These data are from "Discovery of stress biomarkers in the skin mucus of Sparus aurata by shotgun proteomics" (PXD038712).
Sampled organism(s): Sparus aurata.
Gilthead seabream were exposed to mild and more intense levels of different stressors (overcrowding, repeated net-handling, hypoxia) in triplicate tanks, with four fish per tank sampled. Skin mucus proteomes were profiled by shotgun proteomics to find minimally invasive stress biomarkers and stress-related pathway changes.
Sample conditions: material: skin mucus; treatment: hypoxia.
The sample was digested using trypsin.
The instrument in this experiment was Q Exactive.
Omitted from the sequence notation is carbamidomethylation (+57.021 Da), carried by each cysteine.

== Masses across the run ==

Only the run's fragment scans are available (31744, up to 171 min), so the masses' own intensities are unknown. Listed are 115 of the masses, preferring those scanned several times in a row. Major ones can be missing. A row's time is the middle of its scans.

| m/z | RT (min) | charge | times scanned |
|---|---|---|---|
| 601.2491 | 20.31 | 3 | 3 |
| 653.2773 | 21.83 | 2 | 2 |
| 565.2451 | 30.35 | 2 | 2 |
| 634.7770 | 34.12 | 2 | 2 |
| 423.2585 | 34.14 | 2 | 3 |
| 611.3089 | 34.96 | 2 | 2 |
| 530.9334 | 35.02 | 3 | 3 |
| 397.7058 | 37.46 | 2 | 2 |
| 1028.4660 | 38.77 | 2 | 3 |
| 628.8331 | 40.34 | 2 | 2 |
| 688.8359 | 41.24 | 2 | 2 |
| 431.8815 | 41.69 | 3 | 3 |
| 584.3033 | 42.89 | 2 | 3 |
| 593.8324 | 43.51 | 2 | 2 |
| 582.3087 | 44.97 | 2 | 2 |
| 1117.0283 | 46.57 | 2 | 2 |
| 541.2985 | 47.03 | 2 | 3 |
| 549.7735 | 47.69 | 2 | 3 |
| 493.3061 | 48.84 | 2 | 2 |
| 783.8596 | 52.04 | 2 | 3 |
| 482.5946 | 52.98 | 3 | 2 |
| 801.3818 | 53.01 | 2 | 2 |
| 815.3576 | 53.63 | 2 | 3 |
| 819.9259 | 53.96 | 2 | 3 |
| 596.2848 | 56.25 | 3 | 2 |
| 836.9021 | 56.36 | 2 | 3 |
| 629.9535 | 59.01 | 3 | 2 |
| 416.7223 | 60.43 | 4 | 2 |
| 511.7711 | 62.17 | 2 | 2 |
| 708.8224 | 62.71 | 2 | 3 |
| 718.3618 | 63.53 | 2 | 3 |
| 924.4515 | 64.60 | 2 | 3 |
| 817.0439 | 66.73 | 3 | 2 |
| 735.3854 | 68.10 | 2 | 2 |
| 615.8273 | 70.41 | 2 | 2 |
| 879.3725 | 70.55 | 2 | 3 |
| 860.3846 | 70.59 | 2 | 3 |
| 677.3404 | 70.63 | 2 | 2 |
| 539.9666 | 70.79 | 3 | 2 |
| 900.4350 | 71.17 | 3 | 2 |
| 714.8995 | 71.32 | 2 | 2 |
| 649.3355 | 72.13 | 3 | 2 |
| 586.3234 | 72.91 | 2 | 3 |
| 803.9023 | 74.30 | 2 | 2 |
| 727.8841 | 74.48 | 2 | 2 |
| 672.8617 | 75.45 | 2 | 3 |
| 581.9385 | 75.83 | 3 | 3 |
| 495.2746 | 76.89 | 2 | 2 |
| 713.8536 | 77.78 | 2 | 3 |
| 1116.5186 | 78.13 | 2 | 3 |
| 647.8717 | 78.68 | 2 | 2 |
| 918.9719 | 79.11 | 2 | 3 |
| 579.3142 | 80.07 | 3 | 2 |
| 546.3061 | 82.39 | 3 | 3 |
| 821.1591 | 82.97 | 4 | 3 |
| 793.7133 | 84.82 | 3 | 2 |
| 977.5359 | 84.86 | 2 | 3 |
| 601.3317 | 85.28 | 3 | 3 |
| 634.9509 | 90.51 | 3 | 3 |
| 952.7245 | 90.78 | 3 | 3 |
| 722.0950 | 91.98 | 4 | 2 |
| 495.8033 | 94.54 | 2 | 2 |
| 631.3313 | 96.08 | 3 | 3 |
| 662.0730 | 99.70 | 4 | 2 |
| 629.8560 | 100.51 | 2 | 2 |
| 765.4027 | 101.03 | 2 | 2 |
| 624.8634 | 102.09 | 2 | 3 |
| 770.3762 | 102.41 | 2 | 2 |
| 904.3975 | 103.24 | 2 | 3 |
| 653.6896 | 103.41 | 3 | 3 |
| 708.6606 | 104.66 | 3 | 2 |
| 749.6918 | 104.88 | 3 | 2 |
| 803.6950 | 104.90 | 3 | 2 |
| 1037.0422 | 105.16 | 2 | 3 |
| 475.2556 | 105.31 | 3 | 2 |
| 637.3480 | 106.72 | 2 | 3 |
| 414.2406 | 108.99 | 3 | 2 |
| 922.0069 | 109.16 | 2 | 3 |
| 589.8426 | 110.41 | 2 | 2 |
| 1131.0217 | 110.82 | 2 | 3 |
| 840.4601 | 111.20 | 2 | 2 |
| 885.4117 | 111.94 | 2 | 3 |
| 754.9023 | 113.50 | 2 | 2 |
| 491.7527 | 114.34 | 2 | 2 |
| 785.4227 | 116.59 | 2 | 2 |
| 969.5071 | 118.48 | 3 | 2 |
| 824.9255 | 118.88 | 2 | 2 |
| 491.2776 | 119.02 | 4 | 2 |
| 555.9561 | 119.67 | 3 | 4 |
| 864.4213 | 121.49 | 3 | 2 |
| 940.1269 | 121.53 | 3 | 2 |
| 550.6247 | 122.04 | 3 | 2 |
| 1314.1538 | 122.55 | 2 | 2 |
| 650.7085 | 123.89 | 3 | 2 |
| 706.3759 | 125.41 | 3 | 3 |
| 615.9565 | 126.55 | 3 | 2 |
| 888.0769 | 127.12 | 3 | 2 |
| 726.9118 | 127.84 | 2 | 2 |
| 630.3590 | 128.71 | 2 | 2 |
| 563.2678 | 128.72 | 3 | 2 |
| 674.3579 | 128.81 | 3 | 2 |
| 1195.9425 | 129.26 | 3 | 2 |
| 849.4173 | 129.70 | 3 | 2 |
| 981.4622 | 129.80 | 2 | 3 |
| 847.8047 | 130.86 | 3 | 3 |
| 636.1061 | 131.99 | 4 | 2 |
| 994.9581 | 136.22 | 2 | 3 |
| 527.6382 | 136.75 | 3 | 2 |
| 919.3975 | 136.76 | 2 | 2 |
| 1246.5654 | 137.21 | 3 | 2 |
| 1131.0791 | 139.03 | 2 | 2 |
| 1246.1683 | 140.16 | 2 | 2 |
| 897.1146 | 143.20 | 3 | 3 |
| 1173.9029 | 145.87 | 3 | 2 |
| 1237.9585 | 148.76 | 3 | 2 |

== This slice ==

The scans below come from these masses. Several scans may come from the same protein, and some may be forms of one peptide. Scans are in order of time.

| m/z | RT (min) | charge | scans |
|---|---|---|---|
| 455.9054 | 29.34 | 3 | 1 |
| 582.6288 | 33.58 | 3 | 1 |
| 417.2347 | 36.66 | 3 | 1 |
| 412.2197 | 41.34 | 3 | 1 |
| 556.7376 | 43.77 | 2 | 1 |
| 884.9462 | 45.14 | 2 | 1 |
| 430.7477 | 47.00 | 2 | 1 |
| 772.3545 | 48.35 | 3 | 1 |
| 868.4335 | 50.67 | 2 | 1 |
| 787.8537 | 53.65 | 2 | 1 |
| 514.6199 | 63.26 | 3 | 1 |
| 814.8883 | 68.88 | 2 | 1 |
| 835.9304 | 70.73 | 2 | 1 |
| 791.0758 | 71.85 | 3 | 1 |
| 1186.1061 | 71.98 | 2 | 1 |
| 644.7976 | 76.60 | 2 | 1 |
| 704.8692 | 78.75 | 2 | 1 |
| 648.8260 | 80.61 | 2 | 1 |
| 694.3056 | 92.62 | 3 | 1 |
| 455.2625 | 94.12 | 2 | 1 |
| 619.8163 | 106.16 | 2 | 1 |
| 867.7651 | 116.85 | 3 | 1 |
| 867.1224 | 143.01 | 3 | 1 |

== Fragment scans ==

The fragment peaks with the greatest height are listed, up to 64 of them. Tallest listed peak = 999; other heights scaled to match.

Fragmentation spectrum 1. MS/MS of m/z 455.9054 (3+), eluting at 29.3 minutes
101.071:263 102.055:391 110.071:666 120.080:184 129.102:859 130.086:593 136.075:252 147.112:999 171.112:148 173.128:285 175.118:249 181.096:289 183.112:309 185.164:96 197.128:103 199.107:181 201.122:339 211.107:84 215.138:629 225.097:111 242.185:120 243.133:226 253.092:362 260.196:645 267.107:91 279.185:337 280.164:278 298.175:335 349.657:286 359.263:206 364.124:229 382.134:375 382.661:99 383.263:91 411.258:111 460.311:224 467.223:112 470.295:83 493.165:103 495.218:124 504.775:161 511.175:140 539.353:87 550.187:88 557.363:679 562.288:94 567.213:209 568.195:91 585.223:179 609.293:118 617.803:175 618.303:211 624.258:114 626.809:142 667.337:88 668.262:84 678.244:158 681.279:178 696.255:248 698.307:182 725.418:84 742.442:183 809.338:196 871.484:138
Candidate sequences:
1. LEDHEGQPTVLK - 0.99
Marked peaks:
101.071 263 imm. Q
102.055 391 imm. E
110.071 666 imm. H
120.080 184 none
129.102 859 y1-18
130.086 593 y1-17
136.075 252 none
147.112 999 y1
171.112 148 internal PT-28
173.128 285 internal TV-28
175.118 249 none
181.096 289 internal PT-18
183.112 309 internal TV-18
185.164 96 none
197.128 103 none
199.107 181 internal PT
201.122 339 internal TV
211.107 84 none
215.138 629 a2
225.097 111 internal DH-28
242.185 120 y2-18
243.133 226 b2
253.092 362 internal DH
260.196 645 y2
267.107 91 internal HE
279.185 337 y5^2
280.164 278 internal PTV-18
298.175 335 internal PTV
349.657 286 none
359.263 206 y3
364.124 229 internal EDH-18
382.134 375 internal EDH
382.661 99 none
383.263 91 none
411.258 111 internal PTVL
460.311 224 y4
467.223 112 a4
470.295 83 none
493.165 103 none
495.218 124 b4
504.775 161 y9^2
511.175 140 internal EDHE
539.353 87 y5-18
550.187 88 none
557.363 679 y5
562.288 94 y10^2
567.213 209 none
568.195 91 none
585.223 179 none
609.293 118 none
617.803 175 y11-18^2
618.303 211 y11-18^2 iso1
624.258 114 b5
626.809 142 y11^2
667.337 88 none
668.262 84 none
678.244 158 none
681.279 178 b6
696.255 248 none
698.307 182 none
725.418 84 y7-17
742.442 183 y7
809.338 196 b7
871.484 138 y8

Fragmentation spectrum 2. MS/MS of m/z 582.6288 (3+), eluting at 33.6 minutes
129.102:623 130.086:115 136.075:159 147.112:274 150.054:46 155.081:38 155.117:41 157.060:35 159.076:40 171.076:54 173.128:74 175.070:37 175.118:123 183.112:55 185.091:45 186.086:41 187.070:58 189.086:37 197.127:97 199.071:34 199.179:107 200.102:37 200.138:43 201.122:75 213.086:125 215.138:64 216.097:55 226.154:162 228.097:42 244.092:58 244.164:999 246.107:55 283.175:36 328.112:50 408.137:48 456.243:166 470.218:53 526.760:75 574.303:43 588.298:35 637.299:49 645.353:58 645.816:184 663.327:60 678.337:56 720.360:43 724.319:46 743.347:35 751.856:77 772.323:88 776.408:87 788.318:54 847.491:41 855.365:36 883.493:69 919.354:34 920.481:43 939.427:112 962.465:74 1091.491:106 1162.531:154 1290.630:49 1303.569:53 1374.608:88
Candidate sequences:
1. KAEADRIVYEDPDPK - 0.99
Marked peaks:
129.102 623 y1-18
130.086 115 y1-17
136.075 159 imm. Y
147.112 274 y1
150.054 46 none
155.081 38 none
155.117 41 none
157.060 35 none
159.076 40 none
171.076 54 none
173.128 74 none
175.070 37 none
175.118 123 none
183.112 55 b2-17
185.091 45 none
186.086 41 none
187.070 58 none
189.086 37 none
197.127 97 none
199.071 34 none
199.179 107 none
200.102 37 none
200.138 43 b2
201.122 75 none
213.086 125 none
215.138 64 none
216.097 55 none
226.154 162 y2-18
228.097 42 none
244.092 58 none
244.164 999 y2
246.107 55 none
283.175 36 none
328.112 50 internal DPD
408.137 48 internal YED
456.243 166 y4
470.218 53 none
526.760 75 none
574.303 43 none
588.298 35 b10^2
637.299 49 b11-17^2
645.353 58 none
645.816 184 b11^2
663.327 60 none
678.337 56 none
720.360 43 none
724.319 46 none
743.347 35 b13-17^2
751.856 77 b13^2
772.323 88 none
776.408 87 none
788.318 54 none
847.491 41 none
855.365 36 none
883.493 69 b8
919.354 34 none
920.481 43 none
939.427 112 none
962.465 74 none
1091.491 106 none
1162.531 154 none
1290.630 49 b11
1303.569 53 none
1374.608 88 none

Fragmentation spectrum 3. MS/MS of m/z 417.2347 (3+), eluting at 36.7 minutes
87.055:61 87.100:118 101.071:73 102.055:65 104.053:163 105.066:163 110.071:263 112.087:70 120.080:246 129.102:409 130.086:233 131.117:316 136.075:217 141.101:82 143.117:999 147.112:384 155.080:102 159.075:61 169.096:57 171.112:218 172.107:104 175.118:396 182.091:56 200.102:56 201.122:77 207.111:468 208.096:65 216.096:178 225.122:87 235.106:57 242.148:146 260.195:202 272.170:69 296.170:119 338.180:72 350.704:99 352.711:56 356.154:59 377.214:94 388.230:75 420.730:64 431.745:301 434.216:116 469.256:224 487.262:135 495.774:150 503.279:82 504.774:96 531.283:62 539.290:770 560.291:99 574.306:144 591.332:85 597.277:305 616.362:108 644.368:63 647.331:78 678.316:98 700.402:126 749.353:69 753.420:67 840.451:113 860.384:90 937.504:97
Candidate sequences:
1. LQAPSHLNEIK - 0.99
Marked peaks:
87.055 61 imm. N
87.100 118 none
101.071 73 imm. Q
102.055 65 imm. E
104.053 163 none
105.066 163 none
110.071 263 imm. H
112.087 70 none
120.080 246 none
129.102 409 y1-18
130.086 233 y1-17
131.117 316 none
136.075 217 none
141.101 82 none
143.117 999 none
147.112 384 y1
155.080 102 none
159.075 61 none
169.096 57 none
171.112 218 none
172.107 104 none
175.118 396 none
182.091 56 none
200.102 56 none
201.122 77 none
207.111 468 none
208.096 65 none
216.096 178 none
225.122 87 b2-17
235.106 57 none
242.148 146 b2
260.195 202 y2
272.170 69 none
296.170 119 none
338.180 72 internal SHL
350.704 99 none
352.711 56 none
356.154 59 none
377.214 94 y6^2
388.230 75 none
420.730 64 y7^2
431.745 301 none
434.216 116 none
469.256 224 y8^2
487.262 135 none
495.774 150 none
503.279 82 y4
504.774 96 y9^2
531.283 62 none
539.290 770 none
560.291 99 y10-17^2
574.306 144 none
591.332 85 none
597.277 305 none
616.362 108 y5
644.368 63 none
647.331 78 none
678.316 98 internal PSHLNE
700.402 126 none
749.353 69 none
753.420 67 y6
840.451 113 y7
860.384 90 none
937.504 97 y8

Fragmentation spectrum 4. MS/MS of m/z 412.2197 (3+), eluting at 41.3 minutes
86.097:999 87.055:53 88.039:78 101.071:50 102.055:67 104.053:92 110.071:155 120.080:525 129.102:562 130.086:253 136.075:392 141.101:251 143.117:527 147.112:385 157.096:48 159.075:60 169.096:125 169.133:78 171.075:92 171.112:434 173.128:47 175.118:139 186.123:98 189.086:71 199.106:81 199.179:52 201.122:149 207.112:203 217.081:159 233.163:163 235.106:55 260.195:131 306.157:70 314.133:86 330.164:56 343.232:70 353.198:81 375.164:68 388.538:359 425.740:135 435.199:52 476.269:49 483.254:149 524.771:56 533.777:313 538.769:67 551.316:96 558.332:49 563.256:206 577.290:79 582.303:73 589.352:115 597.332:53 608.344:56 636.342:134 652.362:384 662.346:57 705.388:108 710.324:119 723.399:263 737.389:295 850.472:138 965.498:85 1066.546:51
Candidate sequences:
1. APTDLTGRFEK - 0.99
Marked peaks:
86.097 999 imm. L/I
87.055 53 none
88.039 78 imm. D
101.071 50 none
102.055 67 imm. E
104.053 92 none
110.071 155 none
120.080 525 imm. F
129.102 562 y1-18
130.086 253 y1-17
136.075 392 none
141.101 251 a2
143.117 527 none
147.112 385 y1
157.096 48 none
159.075 60 none
169.096 125 b2
169.133 78 none
171.075 92 none
171.112 434 none
173.128 47 none
175.118 139 none
186.123 98 none
189.086 71 none
199.106 81 none
199.179 52 none
201.122 149 none
207.112 203 none
217.081 159 none
233.163 163 none
235.106 55 none
260.195 131 none
306.157 70 none
314.133 86 internal PTD
330.164 56 internal TDL
343.232 70 none
353.198 81 none
375.164 68 none
388.538 359 y10^3
425.740 135 y7^2
435.199 52 none
476.269 49 none
483.254 149 y8^2
524.771 56 y9-18^2
533.777 313 y9^2
538.769 67 none
551.316 96 none
558.332 49 none
563.256 206 none
577.290 79 none
582.303 73 y10^2
589.352 115 none
597.332 53 none
608.344 56 none
636.342 134 y5
652.362 384 none
662.346 57 none
705.388 108 none
710.324 119 none
723.399 263 none
737.389 295 y6
850.472 138 y7
965.498 85 y8
1066.546 51 y9

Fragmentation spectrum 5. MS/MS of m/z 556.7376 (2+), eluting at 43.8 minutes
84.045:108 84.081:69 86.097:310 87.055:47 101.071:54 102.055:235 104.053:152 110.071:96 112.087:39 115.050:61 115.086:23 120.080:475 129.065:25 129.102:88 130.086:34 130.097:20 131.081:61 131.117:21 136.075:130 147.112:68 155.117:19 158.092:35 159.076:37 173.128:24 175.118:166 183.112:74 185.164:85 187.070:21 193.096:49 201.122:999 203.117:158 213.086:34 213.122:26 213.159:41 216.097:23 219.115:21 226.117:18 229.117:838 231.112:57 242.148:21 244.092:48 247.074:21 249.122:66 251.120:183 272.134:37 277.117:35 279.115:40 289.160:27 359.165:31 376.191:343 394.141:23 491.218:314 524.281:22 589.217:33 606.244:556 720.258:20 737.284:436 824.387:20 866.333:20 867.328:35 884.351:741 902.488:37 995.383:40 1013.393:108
Candidate sequences:
1. VEFMDDSNR - 0.99
Marked peaks:
84.045 108 imm. E-18
84.081 69 none
86.097 310 none
87.055 47 imm. N
101.071 54 none
102.055 235 imm. E
104.053 152 imm. M
110.071 96 none
112.087 39 imm. R-17
115.050 61 none
115.086 23 none
120.080 475 imm. F
129.065 25 none
129.102 88 none
130.086 34 none
130.097 20 none
131.081 61 none
131.117 21 none
136.075 130 none
147.112 68 none
155.117 19 none
158.092 35 y1-17
159.076 37 none
173.128 24 none
175.118 166 y1
183.112 74 none
185.164 85 none
187.070 21 none
193.096 49 none
201.122 999 a2
203.117 158 none
213.086 34 none
213.122 26 none
213.159 41 none
216.097 23 none
219.115 21 none
226.117 18 none
229.117 838 b2
231.112 57 none
242.148 21 none
244.092 48 none
247.074 21 internal MD
249.122 66 internal EF-28
251.120 183 internal FM-28
272.134 37 y2-17
277.117 35 internal EF
279.115 40 internal FM
289.160 27 y2
359.165 31 y3-17
376.191 343 none
394.141 23 internal FMD
491.218 314 y4
524.281 22 none
589.217 33 y5-17
606.244 556 y5
720.258 20 y6-17
737.284 436 b6
824.387 20 none
866.333 20 none
867.328 35 y7-17
884.351 741 y7
902.488 37 none
995.383 40 y8-18
1013.393 108 y8

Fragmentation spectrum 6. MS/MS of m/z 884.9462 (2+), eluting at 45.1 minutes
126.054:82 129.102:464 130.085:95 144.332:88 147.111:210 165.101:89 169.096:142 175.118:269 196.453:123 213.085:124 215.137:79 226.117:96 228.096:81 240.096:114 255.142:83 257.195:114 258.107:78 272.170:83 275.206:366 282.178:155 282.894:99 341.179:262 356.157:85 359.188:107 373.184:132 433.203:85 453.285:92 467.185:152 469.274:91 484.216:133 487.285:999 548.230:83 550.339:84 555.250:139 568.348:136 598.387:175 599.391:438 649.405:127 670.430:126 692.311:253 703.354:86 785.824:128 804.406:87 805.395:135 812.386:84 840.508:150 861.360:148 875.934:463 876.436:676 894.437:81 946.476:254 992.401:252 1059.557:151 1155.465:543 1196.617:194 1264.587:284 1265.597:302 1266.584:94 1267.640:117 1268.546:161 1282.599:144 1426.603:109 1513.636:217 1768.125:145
Candidate sequences:
1. EPFQAHLAATTDPDKK - 0.99
Marked peaks:
126.054 82 none
129.102 464 y1-18
130.085 95 y1-17
144.332 88 none
147.111 210 y1
165.101 89 none
169.096 142 none
175.118 269 none
196.453 123 none
213.085 124 internal DP
215.137 79 none
226.117 96 none
228.096 81 none
240.096 114 none
255.142 83 none
257.195 114 y2-18
258.107 78 none
272.170 83 none
275.206 366 y2
282.178 155 none
282.894 99 none
341.179 262 internal PDK
356.157 85 b3-18
359.188 107 none
373.184 132 internal PFQ
433.203 85 none
453.285 92 none
467.185 152 none
469.274 91 y4-18
484.216 133 b4-18
487.285 999 y4
548.230 83 none
550.339 84 none
555.250 139 b5-18
568.348 136 none
598.387 175 none
599.391 438 none
649.405 127 none
670.430 126 none
692.311 253 b6-18
703.354 86 y6
785.824 128 none
804.406 87 y7
805.395 135 b7-18
812.386 84 none
840.508 150 none
861.360 148 none
875.934 463 p-18^2
876.436 676 p-17^2
894.437 81 b8
946.476 254 y9
992.401 252 none
1059.557 151 y10
1155.465 543 none
1196.617 194 y11
1264.587 284 b12-18
1265.597 302 b12-18 iso1
1266.584 94 none
1267.640 117 y12
1268.546 161 none
1282.599 144 b12
1426.603 109 none
1513.636 217 none
1768.125 145 none

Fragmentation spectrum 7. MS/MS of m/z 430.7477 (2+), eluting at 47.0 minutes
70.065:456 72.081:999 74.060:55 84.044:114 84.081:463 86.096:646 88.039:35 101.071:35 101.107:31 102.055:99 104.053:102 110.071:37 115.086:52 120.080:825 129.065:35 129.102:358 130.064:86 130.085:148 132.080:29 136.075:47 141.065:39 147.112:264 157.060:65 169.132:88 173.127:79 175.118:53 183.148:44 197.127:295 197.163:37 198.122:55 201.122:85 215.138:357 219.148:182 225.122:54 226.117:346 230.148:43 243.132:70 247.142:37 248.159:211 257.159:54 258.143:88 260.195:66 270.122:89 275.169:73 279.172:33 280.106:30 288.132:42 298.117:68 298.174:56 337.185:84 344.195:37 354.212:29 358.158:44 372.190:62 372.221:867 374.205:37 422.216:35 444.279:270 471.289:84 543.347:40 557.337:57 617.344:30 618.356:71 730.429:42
Candidate sequences:
1. ELFVPQK - 0.99
Marked peaks:
70.065 456 imm. P
72.081 999 imm. V
74.060 55 none
84.044 114 imm. E-18
84.081 463 imm. K-17
86.096 646 imm. L/I
88.039 35 none
101.071 35 imm. Q
101.107 31 imm. K
102.055 99 a1
104.053 102 none
110.071 37 none
115.086 52 none
120.080 825 imm. F
129.065 35 none
129.102 358 y1-18
130.064 86 none
130.085 148 y1-17
132.080 29 none
136.075 47 none
141.065 39 none
147.112 264 y1
157.060 65 none
169.132 88 internal VP-28
173.127 79 none
175.118 53 none
183.148 44 none
197.127 295 internal VP
197.163 37 none
198.122 55 internal PQ-28
201.122 85 none
215.138 357 a2
219.148 182 internal FV-28
225.122 54 b2-18
226.117 346 internal PQ
230.148 43 none
243.132 70 b2
247.142 37 internal FV
248.159 211 none
257.159 54 y2-18
258.143 88 y2-17
260.195 66 none
270.122 89 none
275.169 73 y2
279.172 33 none
280.106 30 none
288.132 42 none
298.117 68 none
298.174 56 none
337.185 84 none
344.195 37 internal FVP
354.212 29 y3-18
358.158 44 none
372.190 62 b3-18
372.221 867 y3
374.205 37 none
422.216 35 none
444.279 270 none
471.289 84 y4
543.347 40 none
557.337 57 none
617.344 30 none
618.356 71 y5
730.429 42 none

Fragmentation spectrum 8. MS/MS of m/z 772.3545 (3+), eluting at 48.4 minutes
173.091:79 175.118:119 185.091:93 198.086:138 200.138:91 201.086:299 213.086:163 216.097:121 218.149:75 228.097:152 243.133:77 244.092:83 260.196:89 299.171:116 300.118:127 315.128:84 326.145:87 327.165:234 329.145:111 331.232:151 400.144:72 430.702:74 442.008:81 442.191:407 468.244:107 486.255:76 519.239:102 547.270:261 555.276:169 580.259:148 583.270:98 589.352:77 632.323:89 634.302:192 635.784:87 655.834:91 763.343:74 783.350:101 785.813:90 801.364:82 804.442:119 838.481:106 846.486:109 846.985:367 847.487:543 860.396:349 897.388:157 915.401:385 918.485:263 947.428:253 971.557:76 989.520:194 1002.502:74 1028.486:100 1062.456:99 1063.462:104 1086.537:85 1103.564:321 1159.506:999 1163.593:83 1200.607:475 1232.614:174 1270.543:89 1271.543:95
Candidate sequences:
1. EDKLDAENIQPDSPESPSTDK - 0.99
Marked peaks:
173.091 79 y3-18^2
175.118 119 none
185.091 93 none
198.086 138 none
200.138 91 none
201.086 299 none
213.086 163 none
216.097 121 none
218.149 75 none
228.097 152 none
243.133 77 none
244.092 83 none
260.196 89 none
299.171 116 none
300.118 127 internal PDS
315.128 84 internal AEN
326.145 87 none
327.165 234 none
329.145 111 none
331.232 151 none
400.144 72 none
430.702 74 y8^2
442.008 81 none
442.191 407 none
468.244 107 b4-18
486.255 76 b4
519.239 102 none
547.270 261 y5
555.276 169 none
580.259 148 y11^2
583.270 98 b5-18
589.352 77 none
632.323 89 none
634.302 192 y6
635.784 87 none
655.834 91 none
763.343 74 y7
783.350 101 b7-18
785.813 90 none
801.364 82 b7
804.442 119 none
838.481 106 none
846.486 109 none
846.985 367 none
847.487 543 none
860.396 349 y8
897.388 157 b8-18
915.401 385 b8
918.485 263 none
947.428 253 y9
971.557 76 none
989.520 194 none
1002.502 74 none
1028.486 100 b9
1062.456 99 y10
1063.462 104 y10 iso1
1086.537 85 none
1103.564 321 none
1159.506 999 y11
1163.593 83 none
1200.607 475 none
1232.614 174 none
1270.543 89 y12-17
1271.543 95 y12-17 iso1

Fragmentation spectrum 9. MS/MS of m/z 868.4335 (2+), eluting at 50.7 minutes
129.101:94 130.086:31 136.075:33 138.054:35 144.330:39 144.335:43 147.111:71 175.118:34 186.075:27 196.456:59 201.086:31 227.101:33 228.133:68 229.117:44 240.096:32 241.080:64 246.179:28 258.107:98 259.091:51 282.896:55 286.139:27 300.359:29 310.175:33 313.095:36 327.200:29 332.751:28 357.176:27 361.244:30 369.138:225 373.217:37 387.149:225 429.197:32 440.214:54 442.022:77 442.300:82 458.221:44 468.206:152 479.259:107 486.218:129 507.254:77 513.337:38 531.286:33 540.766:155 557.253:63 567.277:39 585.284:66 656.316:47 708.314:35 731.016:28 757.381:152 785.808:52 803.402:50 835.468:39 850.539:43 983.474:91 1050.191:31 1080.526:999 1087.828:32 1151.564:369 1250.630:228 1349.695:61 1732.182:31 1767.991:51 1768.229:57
Candidate sequences:
1. EEQVVAPPEPESAPTR - 0.90
Marked peaks:
129.101 94 none
130.086 31 none
136.075 33 none
138.054 35 none
144.330 39 none
144.335 43 none
147.111 71 none
175.118 34 y1
186.075 27 none
196.456 59 none
201.086 31 none
227.101 33 internal PE
228.133 68 internal QV
229.117 44 none
240.096 32 internal EQ-18
241.080 64 b2-18
246.179 28 none
258.107 98 internal EQ
259.091 51 b2
282.896 55 none
286.139 27 none
300.359 29 none
310.175 33 none
313.095 36 none
327.200 29 internal QVV
332.751 28 none
357.176 27 internal EQV
361.244 30 none
369.138 225 b3-18
373.217 37 y3
387.149 225 b3
429.197 32 none
440.214 54 none
442.022 77 none
442.300 82 none
458.221 44 a4
468.206 152 b4-18
479.259 107 none
486.218 129 b4
507.254 77 none
513.337 38 none
531.286 33 y5
540.766 155 y10^2
557.253 63 none
567.277 39 b5-18
585.284 66 b5
656.316 47 b6
708.314 35 none
731.016 28 none
757.381 152 y7
785.808 52 none
803.402 50 none
835.468 39 none
850.539 43 none
983.474 91 y9
1050.191 31 none
1080.526 999 y10
1087.828 32 none
1151.564 369 y11
1250.630 228 y12
1349.695 61 y13
1732.182 31 none
1767.991 51 none
1768.229 57 none

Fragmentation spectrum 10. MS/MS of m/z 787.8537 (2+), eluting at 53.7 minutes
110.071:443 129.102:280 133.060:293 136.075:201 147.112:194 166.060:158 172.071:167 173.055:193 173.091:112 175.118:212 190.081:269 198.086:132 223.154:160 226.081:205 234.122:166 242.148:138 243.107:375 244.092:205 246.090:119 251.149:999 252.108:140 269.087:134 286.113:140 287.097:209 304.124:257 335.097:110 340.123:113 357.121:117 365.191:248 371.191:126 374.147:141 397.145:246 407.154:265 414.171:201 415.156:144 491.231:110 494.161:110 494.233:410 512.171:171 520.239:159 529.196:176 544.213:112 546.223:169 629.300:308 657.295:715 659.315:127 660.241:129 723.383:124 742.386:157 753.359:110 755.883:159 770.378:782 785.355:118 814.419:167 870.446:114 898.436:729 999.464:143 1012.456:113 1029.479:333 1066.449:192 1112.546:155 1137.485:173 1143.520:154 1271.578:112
Candidate sequences:
1. LHNEYLQMNQNGN - 0.99
Marked peaks:
110.071 443 imm. H
129.102 280 none
133.060 293 y1
136.075 201 imm. Y
147.112 194 none
166.060 158 none
172.071 167 y2-18
173.055 193 y2-17
173.091 112 none
175.118 212 none
190.081 269 y2
198.086 132 none
223.154 160 a2
226.081 205 internal NE-18
234.122 166 none
242.148 138 internal LQ
243.107 375 internal NQ
244.092 205 internal NE
246.090 119 internal MN
251.149 999 b2
252.108 140 internal HN
269.087 134 none
286.113 140 y3-18
287.097 209 y3-17
304.124 257 y3
335.097 110 none
340.123 113 none
357.121 117 none
365.191 248 b3
371.191 126 none
374.147 141 internal QMN
397.145 246 none
407.154 265 internal NEY
414.171 201 y4-18
415.156 144 y4-17
491.231 110 none
494.161 110 none
494.233 410 b4
512.171 171 none
520.239 159 internal NEYL
529.196 176 y5-17
544.213 112 internal HNEY
546.223 169 y5
629.300 308 a5
657.295 715 b5
659.315 127 none
660.241 129 y6-17
723.383 124 none
742.386 157 a6
753.359 110 b6-17
755.883 159 none
770.378 782 b6
785.355 118 none
814.419 167 none
870.446 114 a7
898.436 729 b7
999.464 143 none
1012.456 113 b8-17
1029.479 333 b8
1066.449 192 none
1112.546 155 none
1137.485 173 none
1143.520 154 b9
1271.578 112 b10
Likely also present: MVRPNQDGTLIASCSNDQTVR, 3+, precursor 788.05. Ions: y1 175.118, b9 999.464, y9 1066.449, b10 1112.546, y10 1137.485

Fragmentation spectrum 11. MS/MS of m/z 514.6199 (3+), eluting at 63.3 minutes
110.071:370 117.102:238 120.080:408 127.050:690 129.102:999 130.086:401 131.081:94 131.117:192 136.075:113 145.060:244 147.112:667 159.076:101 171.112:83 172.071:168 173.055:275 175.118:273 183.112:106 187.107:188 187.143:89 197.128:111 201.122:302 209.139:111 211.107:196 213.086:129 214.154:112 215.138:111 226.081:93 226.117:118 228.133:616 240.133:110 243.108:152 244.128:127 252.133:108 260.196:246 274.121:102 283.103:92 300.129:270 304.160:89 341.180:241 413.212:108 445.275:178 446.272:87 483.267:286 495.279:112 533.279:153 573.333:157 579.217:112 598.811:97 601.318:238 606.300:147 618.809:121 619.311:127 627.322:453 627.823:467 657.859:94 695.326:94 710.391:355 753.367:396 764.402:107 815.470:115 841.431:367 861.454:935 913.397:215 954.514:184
Candidate sequences:
1. VQIPDKPGATVNFR - 0.90
Marked peaks:
110.071 370 none
117.102 238 none
120.080 408 imm. F
127.050 690 none
129.102 999 none
130.086 401 none
131.081 94 none
131.117 192 none
136.075 113 none
145.060 244 none
147.112 667 none
159.076 101 none
171.112 83 none
172.071 168 none
173.055 275 none
175.118 273 y1
183.112 106 none
187.107 188 none
187.143 89 none
197.128 111 none
201.122 302 none
209.139 111 none
211.107 196 b2-17
213.086 129 none
214.154 112 none
215.138 111 none
226.081 93 none
226.117 118 internal PGA
228.133 616 b2
240.133 110 none
243.108 152 none
244.128 127 none
252.133 108 none
260.196 246 none
274.121 102 none
283.103 92 none
300.129 270 none
304.160 89 none
341.180 241 internal PDK
413.212 108 none
445.275 178 none
446.272 87 none
483.267 286 none
495.279 112 y9^2
533.279 153 none
573.333 157 none
579.217 112 none
598.811 97 none
601.318 238 y11^2
606.300 147 none
618.809 121 none
619.311 127 none
627.322 453 none
627.823 467 none
657.859 94 y12^2
695.326 94 none
710.391 355 none
753.367 396 none
764.402 107 y7
815.470 115 none
841.431 367 none
861.454 935 y8
913.397 215 none
954.514 184 none

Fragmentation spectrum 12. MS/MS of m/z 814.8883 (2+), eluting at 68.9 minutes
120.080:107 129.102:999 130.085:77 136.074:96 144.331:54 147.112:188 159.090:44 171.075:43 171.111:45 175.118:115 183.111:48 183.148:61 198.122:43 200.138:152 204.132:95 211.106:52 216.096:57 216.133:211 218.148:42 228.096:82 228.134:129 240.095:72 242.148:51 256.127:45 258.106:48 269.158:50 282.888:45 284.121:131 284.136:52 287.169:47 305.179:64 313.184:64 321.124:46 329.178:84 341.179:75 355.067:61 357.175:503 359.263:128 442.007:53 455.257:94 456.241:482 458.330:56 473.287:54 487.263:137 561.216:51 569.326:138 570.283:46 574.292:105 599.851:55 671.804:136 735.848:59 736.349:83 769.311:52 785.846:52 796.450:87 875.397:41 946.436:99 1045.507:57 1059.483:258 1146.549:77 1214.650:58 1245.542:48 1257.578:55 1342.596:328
Candidate sequences:
1. ASKPGEPSWDSPWGK - 0.99
Marked peaks:
120.080 107 none
129.102 999 y1-18
130.085 77 y1-17
136.074 96 none
144.331 54 none
147.112 188 y1
159.090 44 imm. W
171.075 43 none
171.111 45 none
175.118 115 none
183.111 48 none
183.148 61 none
198.122 43 none
200.138 152 none
204.132 95 y2
211.106 52 none
216.096 57 none
216.133 211 none
218.148 42 none
228.096 82 none
228.134 129 none
240.095 72 none
242.148 51 none
256.127 45 none
258.106 48 none
269.158 50 b3-18
282.888 45 none
284.121 131 internal PGE
284.136 52 none
287.169 47 b3
305.179 64 none
313.184 64 internal SKP
321.124 46 none
329.178 84 none
341.179 75 none
355.067 61 none
357.175 503 none
359.263 128 none
442.007 53 none
455.257 94 none
456.241 482 none
458.330 56 none
473.287 54 none
487.263 137 y4
561.216 51 none
569.326 138 none
570.283 46 b6
574.292 105 y5
599.851 55 none
671.804 136 y12^2
735.848 59 y13^2
736.349 83 b8-18
769.311 52 none
785.846 52 none
796.450 87 none
875.397 41 y7
946.436 99 none
1045.507 57 none
1059.483 258 y9
1146.549 77 none
1214.650 58 none
1245.542 48 y11
1257.578 55 none
1342.596 328 y12

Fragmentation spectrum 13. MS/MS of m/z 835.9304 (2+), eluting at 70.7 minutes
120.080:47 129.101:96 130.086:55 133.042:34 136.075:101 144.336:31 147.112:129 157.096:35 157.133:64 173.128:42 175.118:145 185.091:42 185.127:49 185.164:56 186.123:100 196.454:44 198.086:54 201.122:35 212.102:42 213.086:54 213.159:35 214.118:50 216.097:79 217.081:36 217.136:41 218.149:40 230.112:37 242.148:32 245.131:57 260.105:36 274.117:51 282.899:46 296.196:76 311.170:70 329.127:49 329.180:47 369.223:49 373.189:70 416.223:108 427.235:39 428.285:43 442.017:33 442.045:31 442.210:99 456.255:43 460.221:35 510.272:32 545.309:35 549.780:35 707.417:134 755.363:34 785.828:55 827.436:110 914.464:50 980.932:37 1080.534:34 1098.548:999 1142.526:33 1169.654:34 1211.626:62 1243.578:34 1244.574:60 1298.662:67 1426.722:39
Candidate sequences:
1. IMQSLPSSPSNLPSGR - 0.99
Marked peaks:
120.080 47 none
129.101 96 none
130.086 55 none
133.042 34 none
136.075 101 none
144.336 31 none
147.112 129 none
157.096 35 internal PS-28
157.133 64 none
173.128 42 internal SL-28
175.118 145 y1
185.091 42 internal PS
185.127 49 none
185.164 56 none
186.123 100 none
196.454 44 none
198.086 54 internal QS-18
201.122 35 internal SL
212.102 42 none
213.086 54 none
213.159 35 none
214.118 50 none
216.097 79 internal QS
217.081 36 none
217.136 41 a2
218.149 40 none
230.112 37 none
242.148 32 none
245.131 57 b2
260.105 36 internal MQ
274.117 51 none
282.899 46 none
296.196 76 none
311.170 70 internal QSL-18
329.127 49 none
329.180 47 internal QSL
369.223 49 none
373.189 70 b3
416.223 108 y4
427.235 39 none
428.285 43 none
442.017 33 none
442.045 31 none
442.210 99 b4-18
456.255 43 none
460.221 35 b4
510.272 32 none
545.309 35 none
549.780 35 y11^2
707.417 134 none
755.363 34 none
785.828 55 none
827.436 110 y8
914.464 50 y9
980.932 37 none
1080.534 34 y11-18
1098.548 999 y11
1142.526 33 none
1169.654 34 none
1211.626 62 y12
1243.578 34 none
1244.574 60 none
1298.662 67 y13
1426.722 39 y14

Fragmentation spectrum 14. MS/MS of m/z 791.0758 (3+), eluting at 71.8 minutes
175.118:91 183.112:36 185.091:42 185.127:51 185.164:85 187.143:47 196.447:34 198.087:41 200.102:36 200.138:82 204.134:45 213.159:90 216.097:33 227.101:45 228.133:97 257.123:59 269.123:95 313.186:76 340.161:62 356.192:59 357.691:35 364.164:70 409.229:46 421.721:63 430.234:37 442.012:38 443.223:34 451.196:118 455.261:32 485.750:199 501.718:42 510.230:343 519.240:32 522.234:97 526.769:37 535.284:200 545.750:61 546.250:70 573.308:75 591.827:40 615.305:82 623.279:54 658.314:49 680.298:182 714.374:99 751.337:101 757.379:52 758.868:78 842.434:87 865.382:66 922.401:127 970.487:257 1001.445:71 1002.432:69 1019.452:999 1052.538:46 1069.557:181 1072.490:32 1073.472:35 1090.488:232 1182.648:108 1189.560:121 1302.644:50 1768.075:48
Candidate sequences:
1. LAQSSQVQQVLVAPGNAGTASCGK - 0.99
Marked peaks:
175.118 91 none
183.112 36 none
185.091 42 none
185.127 51 b2
185.164 85 internal VL-28
187.143 47 none
196.447 34 none
198.087 41 internal QS-18
200.102 36 internal AQ
200.138 82 internal QV-28
204.134 45 y2
213.159 90 internal VL
216.097 33 internal QS
227.101 45 none
228.133 97 internal QV
257.123 59 internal QQ
269.123 95 internal PGN
313.186 76 b3
340.161 62 internal APGN
356.192 59 internal QVQ
357.691 35 none
364.164 70 y3
409.229 46 none
421.721 63 none
430.234 37 none
442.012 38 none
443.223 34 internal SQVQ
451.196 118 y4
455.261 32 internal VQQV
485.750 199 none
501.718 42 y11-17^2
510.230 343 y11^2
519.240 32 none
522.234 97 y5
526.769 37 none
535.284 200 none
545.750 61 y12^2
546.250 70 y12^2 iso1
573.308 75 none
591.827 40 none
615.305 82 b6
623.279 54 y6
658.314 49 none
680.298 182 y7
714.374 99 b7
751.337 101 y8
757.379 52 none
758.868 78 none
842.434 87 b8
865.382 66 y9
922.401 127 y10
970.487 257 b9
1001.445 71 y11-18
1002.432 69 y11-17
1019.452 999 y11
1052.538 46 b10-17
1069.557 181 b10
1072.490 32 y12-18
1073.472 35 y12-17
1090.488 232 y12
1182.648 108 b11
1189.560 121 y13
1302.644 50 y14
1768.075 48 none

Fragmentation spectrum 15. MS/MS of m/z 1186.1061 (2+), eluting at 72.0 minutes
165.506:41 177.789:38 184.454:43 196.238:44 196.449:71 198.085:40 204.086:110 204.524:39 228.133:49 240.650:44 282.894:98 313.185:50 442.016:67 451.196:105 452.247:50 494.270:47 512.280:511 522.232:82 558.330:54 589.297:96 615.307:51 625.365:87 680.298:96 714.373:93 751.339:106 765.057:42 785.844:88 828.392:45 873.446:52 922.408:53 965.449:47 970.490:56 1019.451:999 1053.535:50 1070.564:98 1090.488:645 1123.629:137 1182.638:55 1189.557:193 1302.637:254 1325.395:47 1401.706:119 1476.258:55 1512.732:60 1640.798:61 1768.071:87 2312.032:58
Same neutral mass as scan 14, in a different charge state and at about the same time. Shared peaks include scan 14's y5, y7, y8, y10, y11, y12, y13 and y14.
Candidate sequences:
1. LAQSSQVQQVLVAPGNAGTASCGK - 0.99
Marked peaks:
165.506 41 none
177.789 38 none
184.454 43 none
196.238 44 none
196.449 71 none
198.085 40 none
204.086 110 none
204.524 39 none
228.133 49 internal QV
240.650 44 none
282.894 98 none
313.185 50 b3
442.016 67 none
451.196 105 y4
452.247 50 none
494.270 47 none
512.280 511 none
522.232 82 y5
558.330 54 none
589.297 96 none
615.307 51 b6
625.365 87 none
680.298 96 y7
714.373 93 b7
751.339 106 y8
765.057 42 none
785.844 88 none
828.392 45 none
873.446 52 none
922.408 53 y10
965.449 47 none
970.490 56 b9
1019.451 999 y11
1053.535 50 none
1070.564 98 none
1090.488 645 y12
1123.629 137 none
1182.638 55 b11
1189.557 193 y13
1302.637 254 y14
1325.395 47 none
1401.706 119 y15
1476.258 55 none
1512.732 60 y16-17
1640.798 61 y17-17
1768.071 87 none
2312.032 58 none

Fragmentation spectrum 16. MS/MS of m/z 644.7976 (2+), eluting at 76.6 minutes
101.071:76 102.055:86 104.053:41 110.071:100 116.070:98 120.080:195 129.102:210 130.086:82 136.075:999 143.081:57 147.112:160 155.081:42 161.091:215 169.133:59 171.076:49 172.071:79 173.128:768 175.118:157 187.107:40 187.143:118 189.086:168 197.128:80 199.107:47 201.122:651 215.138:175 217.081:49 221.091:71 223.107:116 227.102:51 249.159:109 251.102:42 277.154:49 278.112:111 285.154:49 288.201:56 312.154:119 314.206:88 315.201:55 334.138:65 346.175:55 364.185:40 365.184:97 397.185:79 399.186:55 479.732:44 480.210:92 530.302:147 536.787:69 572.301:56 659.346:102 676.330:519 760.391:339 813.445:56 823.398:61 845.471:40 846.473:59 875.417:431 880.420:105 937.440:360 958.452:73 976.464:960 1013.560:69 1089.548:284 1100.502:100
Candidate sequences:
1. TSYGGFPVDSMK - 0.99
Marked peaks:
101.071 76 none
102.055 86 none
104.053 41 imm. M
110.071 100 none
116.070 98 none
120.080 195 imm. F
129.102 210 y1-18
130.086 82 y1-17
136.075 999 imm. Y
143.081 57 none
147.112 160 y1
155.081 42 none
161.091 215 a2
169.133 59 none
171.076 49 b2-18
172.071 79 none
173.128 768 none
175.118 157 none
187.107 40 none
187.143 118 none
189.086 168 b2
197.128 80 none
199.107 47 none
201.122 651 none
215.138 175 none
217.081 49 none
221.091 71 none
223.107 116 none
227.102 51 none
249.159 109 none
251.102 42 none
277.154 49 none
278.112 111 internal YGG
285.154 49 none
288.201 56 none
312.154 119 internal PVD
314.206 88 none
315.201 55 none
334.138 65 b3-18
346.175 55 none
364.185 40 none
365.184 97 y3
397.185 79 none
399.186 55 internal PVDS
479.732 44 none
480.210 92 y4
530.302 147 none
536.787 69 none
572.301 56 none
659.346 102 none
676.330 519 y6
760.391 339 none
813.445 56 none
823.398 61 y7
845.471 40 none
846.473 59 none
875.417 431 none
880.420 105 y8
937.440 360 y9
958.452 73 none
976.464 960 none
1013.560 69 none
1089.548 284 none
1100.502 100 y10

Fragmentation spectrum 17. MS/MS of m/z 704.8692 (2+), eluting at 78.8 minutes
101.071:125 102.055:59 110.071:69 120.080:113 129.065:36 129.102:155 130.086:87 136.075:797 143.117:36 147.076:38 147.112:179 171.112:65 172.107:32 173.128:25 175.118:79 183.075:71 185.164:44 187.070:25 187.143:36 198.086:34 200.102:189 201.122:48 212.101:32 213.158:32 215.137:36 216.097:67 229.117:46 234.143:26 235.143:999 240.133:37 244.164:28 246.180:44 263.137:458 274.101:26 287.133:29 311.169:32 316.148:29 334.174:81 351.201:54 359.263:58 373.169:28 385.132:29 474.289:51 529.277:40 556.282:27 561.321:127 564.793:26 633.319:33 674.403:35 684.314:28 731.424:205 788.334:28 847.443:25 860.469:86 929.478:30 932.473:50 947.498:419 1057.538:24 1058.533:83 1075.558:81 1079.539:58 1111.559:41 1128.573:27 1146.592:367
Candidate sequences:
1. YVAQSEGLSDLVK - 0.99
Marked peaks:
101.071 125 imm. Q
102.055 59 imm. E
110.071 69 none
120.080 113 none
129.065 36 none
129.102 155 y1-18
130.086 87 y1-17
136.075 797 imm. Y
143.117 36 internal VA-28
147.076 38 none
147.112 179 y1
171.112 65 internal VA
172.107 32 internal AQ-28
173.128 25 internal LS-28
175.118 79 none
183.075 71 none
185.164 44 internal LV-28
187.070 25 internal EG
187.143 36 none
198.086 34 internal QS-18
200.102 189 internal AQ
201.122 48 internal LS
212.101 32 none
213.158 32 internal LV
215.137 36 none
216.097 67 internal QS
229.117 46 internal DL
234.143 26 none
235.143 999 a2
240.133 37 none
244.164 28 none
246.180 44 y2
263.137 458 b2
274.101 26 internal SEG
287.133 29 internal AQS
311.169 32 none
316.148 29 internal LSD
334.174 81 b3
351.201 54 none
359.263 58 y3
373.169 28 internal GLSD
385.132 29 none
474.289 51 y4
529.277 40 y10-18^2
556.282 27 none
561.321 127 y5
564.793 26 y11-18^2
633.319 33 none
674.403 35 y6
684.314 28 none
731.424 205 y7
788.334 28 none
847.443 25 none
860.469 86 y8
929.478 30 none
932.473 50 none
947.498 419 y9
1057.538 24 y10-18
1058.533 83 y10-17
1075.558 81 y10
1079.539 58 none
1111.559 41 none
1128.573 27 y11-18
1146.592 367 y11

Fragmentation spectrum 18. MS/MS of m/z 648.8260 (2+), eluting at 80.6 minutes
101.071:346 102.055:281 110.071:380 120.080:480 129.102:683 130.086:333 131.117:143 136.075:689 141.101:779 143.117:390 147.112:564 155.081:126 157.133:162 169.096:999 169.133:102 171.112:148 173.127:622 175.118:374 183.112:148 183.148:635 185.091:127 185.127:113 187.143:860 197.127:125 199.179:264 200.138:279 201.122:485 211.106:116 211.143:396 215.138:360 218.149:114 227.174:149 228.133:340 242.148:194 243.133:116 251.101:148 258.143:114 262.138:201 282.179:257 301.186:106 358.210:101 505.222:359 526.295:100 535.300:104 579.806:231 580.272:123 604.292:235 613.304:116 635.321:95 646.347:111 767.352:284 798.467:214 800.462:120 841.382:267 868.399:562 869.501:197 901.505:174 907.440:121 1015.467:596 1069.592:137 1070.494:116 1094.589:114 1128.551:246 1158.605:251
Candidate sequences:
1. APLFTYVNEDK - 0.99
Marked peaks:
101.071 346 none
102.055 281 imm. E
110.071 380 none
120.080 480 imm. F
129.102 683 y1-18
130.086 333 y1-17
131.117 143 none
136.075 689 imm. Y
141.101 779 a2
143.117 390 none
147.112 564 y1
155.081 126 none
157.133 162 none
169.096 999 b2
169.133 102 none
171.112 148 none
173.127 622 none
175.118 374 none
183.112 148 none
183.148 635 none
185.091 127 none
185.127 113 none
187.143 860 none
197.127 125 none
199.179 264 none
200.138 279 none
201.122 485 none
211.106 116 none
211.143 396 none
215.138 360 none
218.149 114 none
227.174 149 none
228.133 340 none
242.148 194 none
243.133 116 none
251.101 148 none
258.143 114 none
262.138 201 y2
282.179 257 b3
301.186 106 none
358.210 101 internal PLF
505.222 359 y4
526.295 100 none
535.300 104 none
579.806 231 none
580.272 123 none
604.292 235 y5
613.304 116 y10^2
635.321 95 none
646.347 111 none
767.352 284 y6
798.467 214 none
800.462 120 none
841.382 267 none
868.399 562 y7
869.501 197 none
901.505 174 none
907.440 121 none
1015.467 596 y8
1069.592 137 none
1070.494 116 none
1094.589 114 none
1128.551 246 y9
1158.605 251 none

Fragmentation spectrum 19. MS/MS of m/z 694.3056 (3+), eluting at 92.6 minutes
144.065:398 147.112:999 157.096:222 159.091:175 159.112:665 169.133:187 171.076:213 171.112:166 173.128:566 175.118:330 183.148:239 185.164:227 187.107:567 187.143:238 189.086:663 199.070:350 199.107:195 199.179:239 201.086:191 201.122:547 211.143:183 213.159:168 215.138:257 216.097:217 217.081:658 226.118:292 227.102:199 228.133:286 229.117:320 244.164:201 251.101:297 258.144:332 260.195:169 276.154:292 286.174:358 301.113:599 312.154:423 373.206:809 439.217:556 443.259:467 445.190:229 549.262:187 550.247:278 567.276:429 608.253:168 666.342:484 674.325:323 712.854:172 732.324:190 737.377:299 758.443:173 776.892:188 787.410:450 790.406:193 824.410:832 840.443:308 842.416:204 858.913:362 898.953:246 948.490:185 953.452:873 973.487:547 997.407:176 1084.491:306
Candidate sequences:
1. DTLDYSSNTMESAVQYEK - 0.99
Marked peaks:
144.065 398 none
147.112 999 y1
157.096 222 none
159.091 175 none
159.112 665 none
169.133 187 none
171.076 213 none
171.112 166 none
173.128 566 none
175.118 330 none
183.148 239 none
185.164 227 none
187.107 567 none
187.143 238 none
189.086 663 a2
199.070 350 b2-18
199.107 195 none
199.179 239 none
201.086 191 none
201.122 547 none
211.143 183 none
213.159 168 none
215.138 257 none
216.097 217 none
217.081 658 b2
226.118 292 none
227.102 199 none
228.133 286 none
229.117 320 none
244.164 201 none
251.101 297 none
258.144 332 y2-18
260.195 169 none
276.154 292 y2
286.174 358 none
301.113 599 none
312.154 423 b3-18
373.206 809 none
439.217 556 y3
443.259 467 none
445.190 229 b4
549.262 187 y4-18
550.247 278 y4-17
567.276 429 y4
608.253 168 b5
666.342 484 y5
674.325 323 none
712.854 172 none
732.324 190 none
737.377 299 y6
758.443 173 none
776.892 188 none
787.410 450 none
790.406 193 none
824.410 832 y7
840.443 308 none
842.416 204 none
858.913 362 none
898.953 246 none
948.490 185 none
953.452 873 y8
973.487 547 none
997.407 176 b9
1084.491 306 y9

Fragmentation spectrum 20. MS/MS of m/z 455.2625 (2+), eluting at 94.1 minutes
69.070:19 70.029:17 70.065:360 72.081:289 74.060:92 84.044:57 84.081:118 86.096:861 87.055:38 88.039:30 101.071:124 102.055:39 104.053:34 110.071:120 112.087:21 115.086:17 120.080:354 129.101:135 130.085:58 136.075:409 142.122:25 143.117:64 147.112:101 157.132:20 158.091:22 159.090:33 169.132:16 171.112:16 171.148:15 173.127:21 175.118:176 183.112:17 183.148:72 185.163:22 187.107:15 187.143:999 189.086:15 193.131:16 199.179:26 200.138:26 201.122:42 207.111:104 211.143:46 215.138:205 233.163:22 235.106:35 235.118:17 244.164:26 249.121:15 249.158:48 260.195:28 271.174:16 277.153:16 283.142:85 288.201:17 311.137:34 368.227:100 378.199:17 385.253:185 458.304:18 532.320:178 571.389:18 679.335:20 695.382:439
Candidate sequences:
1. TLYFPLR - 0.99
Marked peaks:
69.070 19 none
70.029 17 none
70.065 360 imm. P
72.081 289 none
74.060 92 a1
84.044 57 none
84.081 118 none
86.096 861 imm. L/I
87.055 38 none
88.039 30 none
101.071 124 none
102.055 39 none
104.053 34 none
110.071 120 none
112.087 21 imm. R-17
115.086 17 none
120.080 354 imm. F
129.101 135 none
130.085 58 none
136.075 409 imm. Y
142.122 25 none
143.117 64 none
147.112 101 none
157.132 20 none
158.091 22 y1-17
159.090 33 none
169.132 16 none
171.112 16 none
171.148 15 none
173.127 21 none
175.118 176 y1
183.112 17 none
183.148 72 internal PL-28
185.163 22 none
187.107 15 none
187.143 999 a2
189.086 15 none
193.131 16 none
199.179 26 none
200.138 26 none
201.122 42 none
207.111 104 none
211.143 46 internal PL
215.138 205 b2
233.163 22 none
235.106 35 none
235.118 17 none
244.164 26 none
249.121 15 none
249.158 48 internal LY-28
260.195 28 none
271.174 16 y2-17
277.153 16 internal LY
283.142 85 internal YF-28
288.201 17 y2
311.137 34 internal YF
368.227 100 y3-17
378.199 17 b3
385.253 185 y3
458.304 18 none
532.320 178 y4
571.389 18 none
679.335 20 none
695.382 439 y5

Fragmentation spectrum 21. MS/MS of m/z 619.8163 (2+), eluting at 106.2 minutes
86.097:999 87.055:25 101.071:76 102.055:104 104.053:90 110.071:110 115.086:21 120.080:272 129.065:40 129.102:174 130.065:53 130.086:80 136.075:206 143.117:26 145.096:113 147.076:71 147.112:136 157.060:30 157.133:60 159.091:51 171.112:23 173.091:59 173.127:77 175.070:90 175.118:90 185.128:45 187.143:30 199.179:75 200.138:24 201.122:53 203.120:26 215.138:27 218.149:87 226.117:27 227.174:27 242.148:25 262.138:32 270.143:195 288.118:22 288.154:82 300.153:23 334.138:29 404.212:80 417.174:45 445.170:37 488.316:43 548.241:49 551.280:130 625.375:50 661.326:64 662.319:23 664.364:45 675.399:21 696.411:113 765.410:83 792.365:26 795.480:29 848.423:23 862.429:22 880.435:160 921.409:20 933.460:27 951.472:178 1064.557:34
Candidate sequences:
1. SSLADTIFGEAK - 0.99
Marked peaks:
86.097 999 imm. L/I
87.055 25 none
101.071 76 none
102.055 104 imm. E
104.053 90 none
110.071 110 none
115.086 21 none
120.080 272 imm. F
129.065 40 none
129.102 174 y1-18
130.065 53 none
130.086 80 y1-17
136.075 206 none
143.117 26 none
145.096 113 none
147.076 71 a2
147.112 136 y1
157.060 30 b2-18
157.133 60 internal LA-28
159.091 51 none
171.112 23 none
173.091 59 none
173.127 77 none
175.070 90 b2
175.118 90 none
185.128 45 internal LA
187.143 30 internal TI-28
199.179 75 none
200.138 24 y2-18
201.122 53 y2-17
203.120 26 none
215.138 27 internal TI
218.149 87 y2
226.117 27 none
227.174 27 none
242.148 25 none
262.138 32 none
270.143 195 b3-18
288.118 22 internal ADT
288.154 82 b3
300.153 23 internal LAD
334.138 29 internal FGE
404.212 80 y4
417.174 45 none
445.170 37 none
488.316 43 none
548.241 49 none
551.280 130 y5
625.375 50 none
661.326 64 none
662.319 23 none
664.364 45 y6
675.399 21 none
696.411 113 none
765.410 83 y7
792.365 26 none
795.480 29 none
848.423 23 none
862.429 22 y8-18
880.435 160 y8
921.409 20 none
933.460 27 y9-18
951.472 178 y9
1064.557 34 y10

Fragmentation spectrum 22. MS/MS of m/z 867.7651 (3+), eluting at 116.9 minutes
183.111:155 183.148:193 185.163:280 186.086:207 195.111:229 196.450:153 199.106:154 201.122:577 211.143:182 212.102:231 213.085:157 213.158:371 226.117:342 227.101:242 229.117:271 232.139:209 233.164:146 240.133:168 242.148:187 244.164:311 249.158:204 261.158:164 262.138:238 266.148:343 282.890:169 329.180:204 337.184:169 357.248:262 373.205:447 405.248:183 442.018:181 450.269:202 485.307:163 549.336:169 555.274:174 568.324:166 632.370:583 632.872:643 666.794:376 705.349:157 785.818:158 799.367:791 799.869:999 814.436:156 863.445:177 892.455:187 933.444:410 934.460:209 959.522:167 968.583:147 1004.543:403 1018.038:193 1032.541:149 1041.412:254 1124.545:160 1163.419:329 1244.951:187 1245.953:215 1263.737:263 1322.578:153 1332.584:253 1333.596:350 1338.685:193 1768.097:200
Candidate sequences:
1. VPETQPPAALPPAPEEADLTWEDK - 0.60
Marked peaks:
183.111 155 none
183.148 193 none
185.163 280 none
186.086 207 none
195.111 229 none
196.450 153 none
199.106 154 none
201.122 577 none
211.143 182 none
212.102 231 none
213.085 157 none
213.158 371 none
226.117 342 none
227.101 242 none
229.117 271 none
232.139 209 none
233.164 146 none
240.133 168 none
242.148 187 none
244.164 311 none
249.158 204 none
261.158 164 none
262.138 238 y2
266.148 343 none
282.890 169 none
329.180 204 none
337.184 169 none
357.248 262 none
373.205 447 none
405.248 183 none
442.018 181 none
450.269 202 none
485.307 163 none
549.336 169 none
555.274 174 b5
568.324 166 none
632.370 583 none
632.872 643 none
666.794 376 y11^2
705.349 157 none
785.818 158 none
799.367 791 y14^2
799.869 999 y14^2 iso1
814.436 156 none
863.445 177 none
892.455 187 none
933.444 410 none
934.460 209 none
959.522 167 none
968.583 147 none
1004.543 403 b10
1018.038 193 none
1032.541 149 none
1041.412 254 none
1124.545 160 none
1163.419 329 none
1244.951 187 none
1245.953 215 none
1263.737 263 none
1322.578 153 none
1332.584 253 y11
1333.596 350 y11 iso1
1338.685 193 none
1768.097 200 none

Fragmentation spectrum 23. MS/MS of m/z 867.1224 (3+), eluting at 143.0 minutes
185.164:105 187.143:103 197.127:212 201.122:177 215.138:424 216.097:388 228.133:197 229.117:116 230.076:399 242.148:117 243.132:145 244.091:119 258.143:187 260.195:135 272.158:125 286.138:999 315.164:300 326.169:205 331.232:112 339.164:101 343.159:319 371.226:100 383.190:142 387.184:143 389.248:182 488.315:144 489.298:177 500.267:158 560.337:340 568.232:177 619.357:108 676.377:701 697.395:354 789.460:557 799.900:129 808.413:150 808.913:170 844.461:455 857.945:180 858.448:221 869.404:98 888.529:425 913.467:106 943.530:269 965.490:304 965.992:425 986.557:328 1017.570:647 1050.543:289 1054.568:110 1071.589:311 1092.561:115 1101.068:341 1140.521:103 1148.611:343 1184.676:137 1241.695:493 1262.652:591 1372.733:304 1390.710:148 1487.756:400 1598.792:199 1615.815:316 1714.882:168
Candidate sequences:
1. GVEITGLSQVQDMGLQVFHAGTALK - 0.99
Marked peaks:
185.164 105 none
187.143 103 internal IT-28
197.127 212 internal IT-18
201.122 177 internal LS
215.138 424 internal IT
216.097 388 internal SQ
228.133 197 internal QV
229.117 116 internal VE
230.076 399 none
242.148 117 internal LQ
243.132 145 internal EI
244.091 119 internal QD
258.143 187 a3
260.195 135 y2
272.158 125 y6-17^2
286.138 999 b3
315.164 300 internal SQV
326.169 205 none
331.232 112 y3
339.164 101 none
343.159 319 internal VQD
371.226 100 none
383.190 142 none
387.184 143 none
389.248 182 none
488.315 144 none
489.298 177 y5
500.267 158 b5
560.337 340 y6
568.232 177 none
619.357 108 none
676.377 701 none
697.395 354 y7
789.460 557 none
799.900 129 y15-17^2
808.413 150 y15^2
808.913 170 y15^2 iso1
844.461 455 y8
857.945 180 y16^2
858.448 221 y16^2 iso1
869.404 98 none
888.529 425 none
913.467 106 y17-17^2
943.530 269 y9
965.490 304 y18^2
965.992 425 y18^2 iso1
986.557 328 none
1017.570 647 none
1050.543 289 y20^2
1054.568 110 y10-17
1071.589 311 y10
1092.561 115 y21-17^2
1101.068 341 y21^2
1140.521 103 none
1148.611 343 y22-18^2
1184.676 137 y11
1241.695 493 y12
1262.652 591 y24-18^2
1372.733 304 y13
1390.710 148 none
1487.756 400 y14
1598.792 199 y15-17
1615.815 316 y15
1714.882 168 y16

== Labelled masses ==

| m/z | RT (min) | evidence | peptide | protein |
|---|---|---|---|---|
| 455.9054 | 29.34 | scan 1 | LEDHEGQPTVLK | CARS1 |
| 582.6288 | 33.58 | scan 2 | KAEADRIVYEDPDPK | DCPS |
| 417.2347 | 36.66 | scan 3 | LQAPSHLNEIK | DCPS |
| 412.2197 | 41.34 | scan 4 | APTDLTGRFEK | CARS1 |
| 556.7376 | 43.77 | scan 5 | VEFMDDSNR | RPS28 |
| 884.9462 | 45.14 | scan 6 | EPFQAHLAATTDPDKK | CARS1 |
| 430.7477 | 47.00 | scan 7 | ELFVPQK | CARS1 |
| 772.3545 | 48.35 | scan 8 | EDKLDAENIQPDSPESPSTDK | EIF4G1 |
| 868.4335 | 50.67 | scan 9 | EEQVVAPPEPESAPTR | EIF4G1 |
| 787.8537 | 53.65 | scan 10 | LHNEYLQMNQNGN | CARS1 |
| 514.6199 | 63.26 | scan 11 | VQIPDKPGATVNFR | EIF4G1 |
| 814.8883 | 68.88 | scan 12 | ASKPGEPSWDSPWGK | CARS1 |
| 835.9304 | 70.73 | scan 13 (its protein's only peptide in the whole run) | IMQSLPSSPSNLPSGR | SETDB1 (rests on one peptide) |
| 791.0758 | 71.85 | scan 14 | LAQSSQVQQVLVAPGNAGTASCGK | GART |
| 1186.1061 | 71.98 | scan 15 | LAQSSQVQQVLVAPGNAGTASCGK | GART |
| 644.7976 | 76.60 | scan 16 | TSYGGFPVDSMK | Cytoskeletal type II keratin 8 (A0A1S6JYS2) |
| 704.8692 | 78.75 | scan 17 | YVAQSEGLSDLVK | AIG1-type G domain-containing protein (A0A671UPG8) |
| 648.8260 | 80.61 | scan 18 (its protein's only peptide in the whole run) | APLFTYVNEDK | Uridylate-specific endoribonuclease (A0A671VCX5) (rests on one peptide) |
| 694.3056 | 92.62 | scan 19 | DTLDYSSNTMESAVQYEK | CARS1 |
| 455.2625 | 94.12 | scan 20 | TLYFPLR | DCPS |
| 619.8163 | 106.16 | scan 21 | SSLADTIFGEAK | AIG1-type G domain-containing protein (A0A671UPG8) |
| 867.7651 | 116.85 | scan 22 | VPETQPPAALPPAPEEADLTWEDK (uncertain) | EIF4G1, if the peptide is right |
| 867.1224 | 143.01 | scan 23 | GVEITGLSQVQDMGLQVFHAGTALK | GART |

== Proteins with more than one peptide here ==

- Scans 1, 4, 6, 7, 10, 12 and 19: 7 peptides of Cysteine--tRNA ligase, cytoplasmic (CARS1, A0A671X7Q2). These scans cover residues 127-133, 221-236, 412-426, 527-544, 559-569, 714-725 and 820-832 of its 832 residues.
- Scans 2, 3 and 20: 3 peptides of m7GpppX diphosphatase (DCPS, A0A671Y491). These scans cover residues 112-122, 177-191 and 310-316 of its 331 residues.
- Scans 8, 9 and 11: 3 peptides of Eukaryotic translation initiation factor 4 gamma 1 (EIF4G1, A0A671XZG8). These scans cover residues 655-670, 695-715 and 946-959 of its 1745 residues. Scan 22 may belong here too.
- Scans 14, 15 and 23: 2 peptides of Trifunctional purine biosynthetic protein adenosine-3 (GART, A0A671XRT1). These scans cover residues 21-44 and 350-374 of its 1010 residues.
- Scans 17 and 21: 2 peptides of AIG1-type G domain-containing protein (A0A671UPG8). These scans cover residues 47-58 and 171-183 of its 364 residues.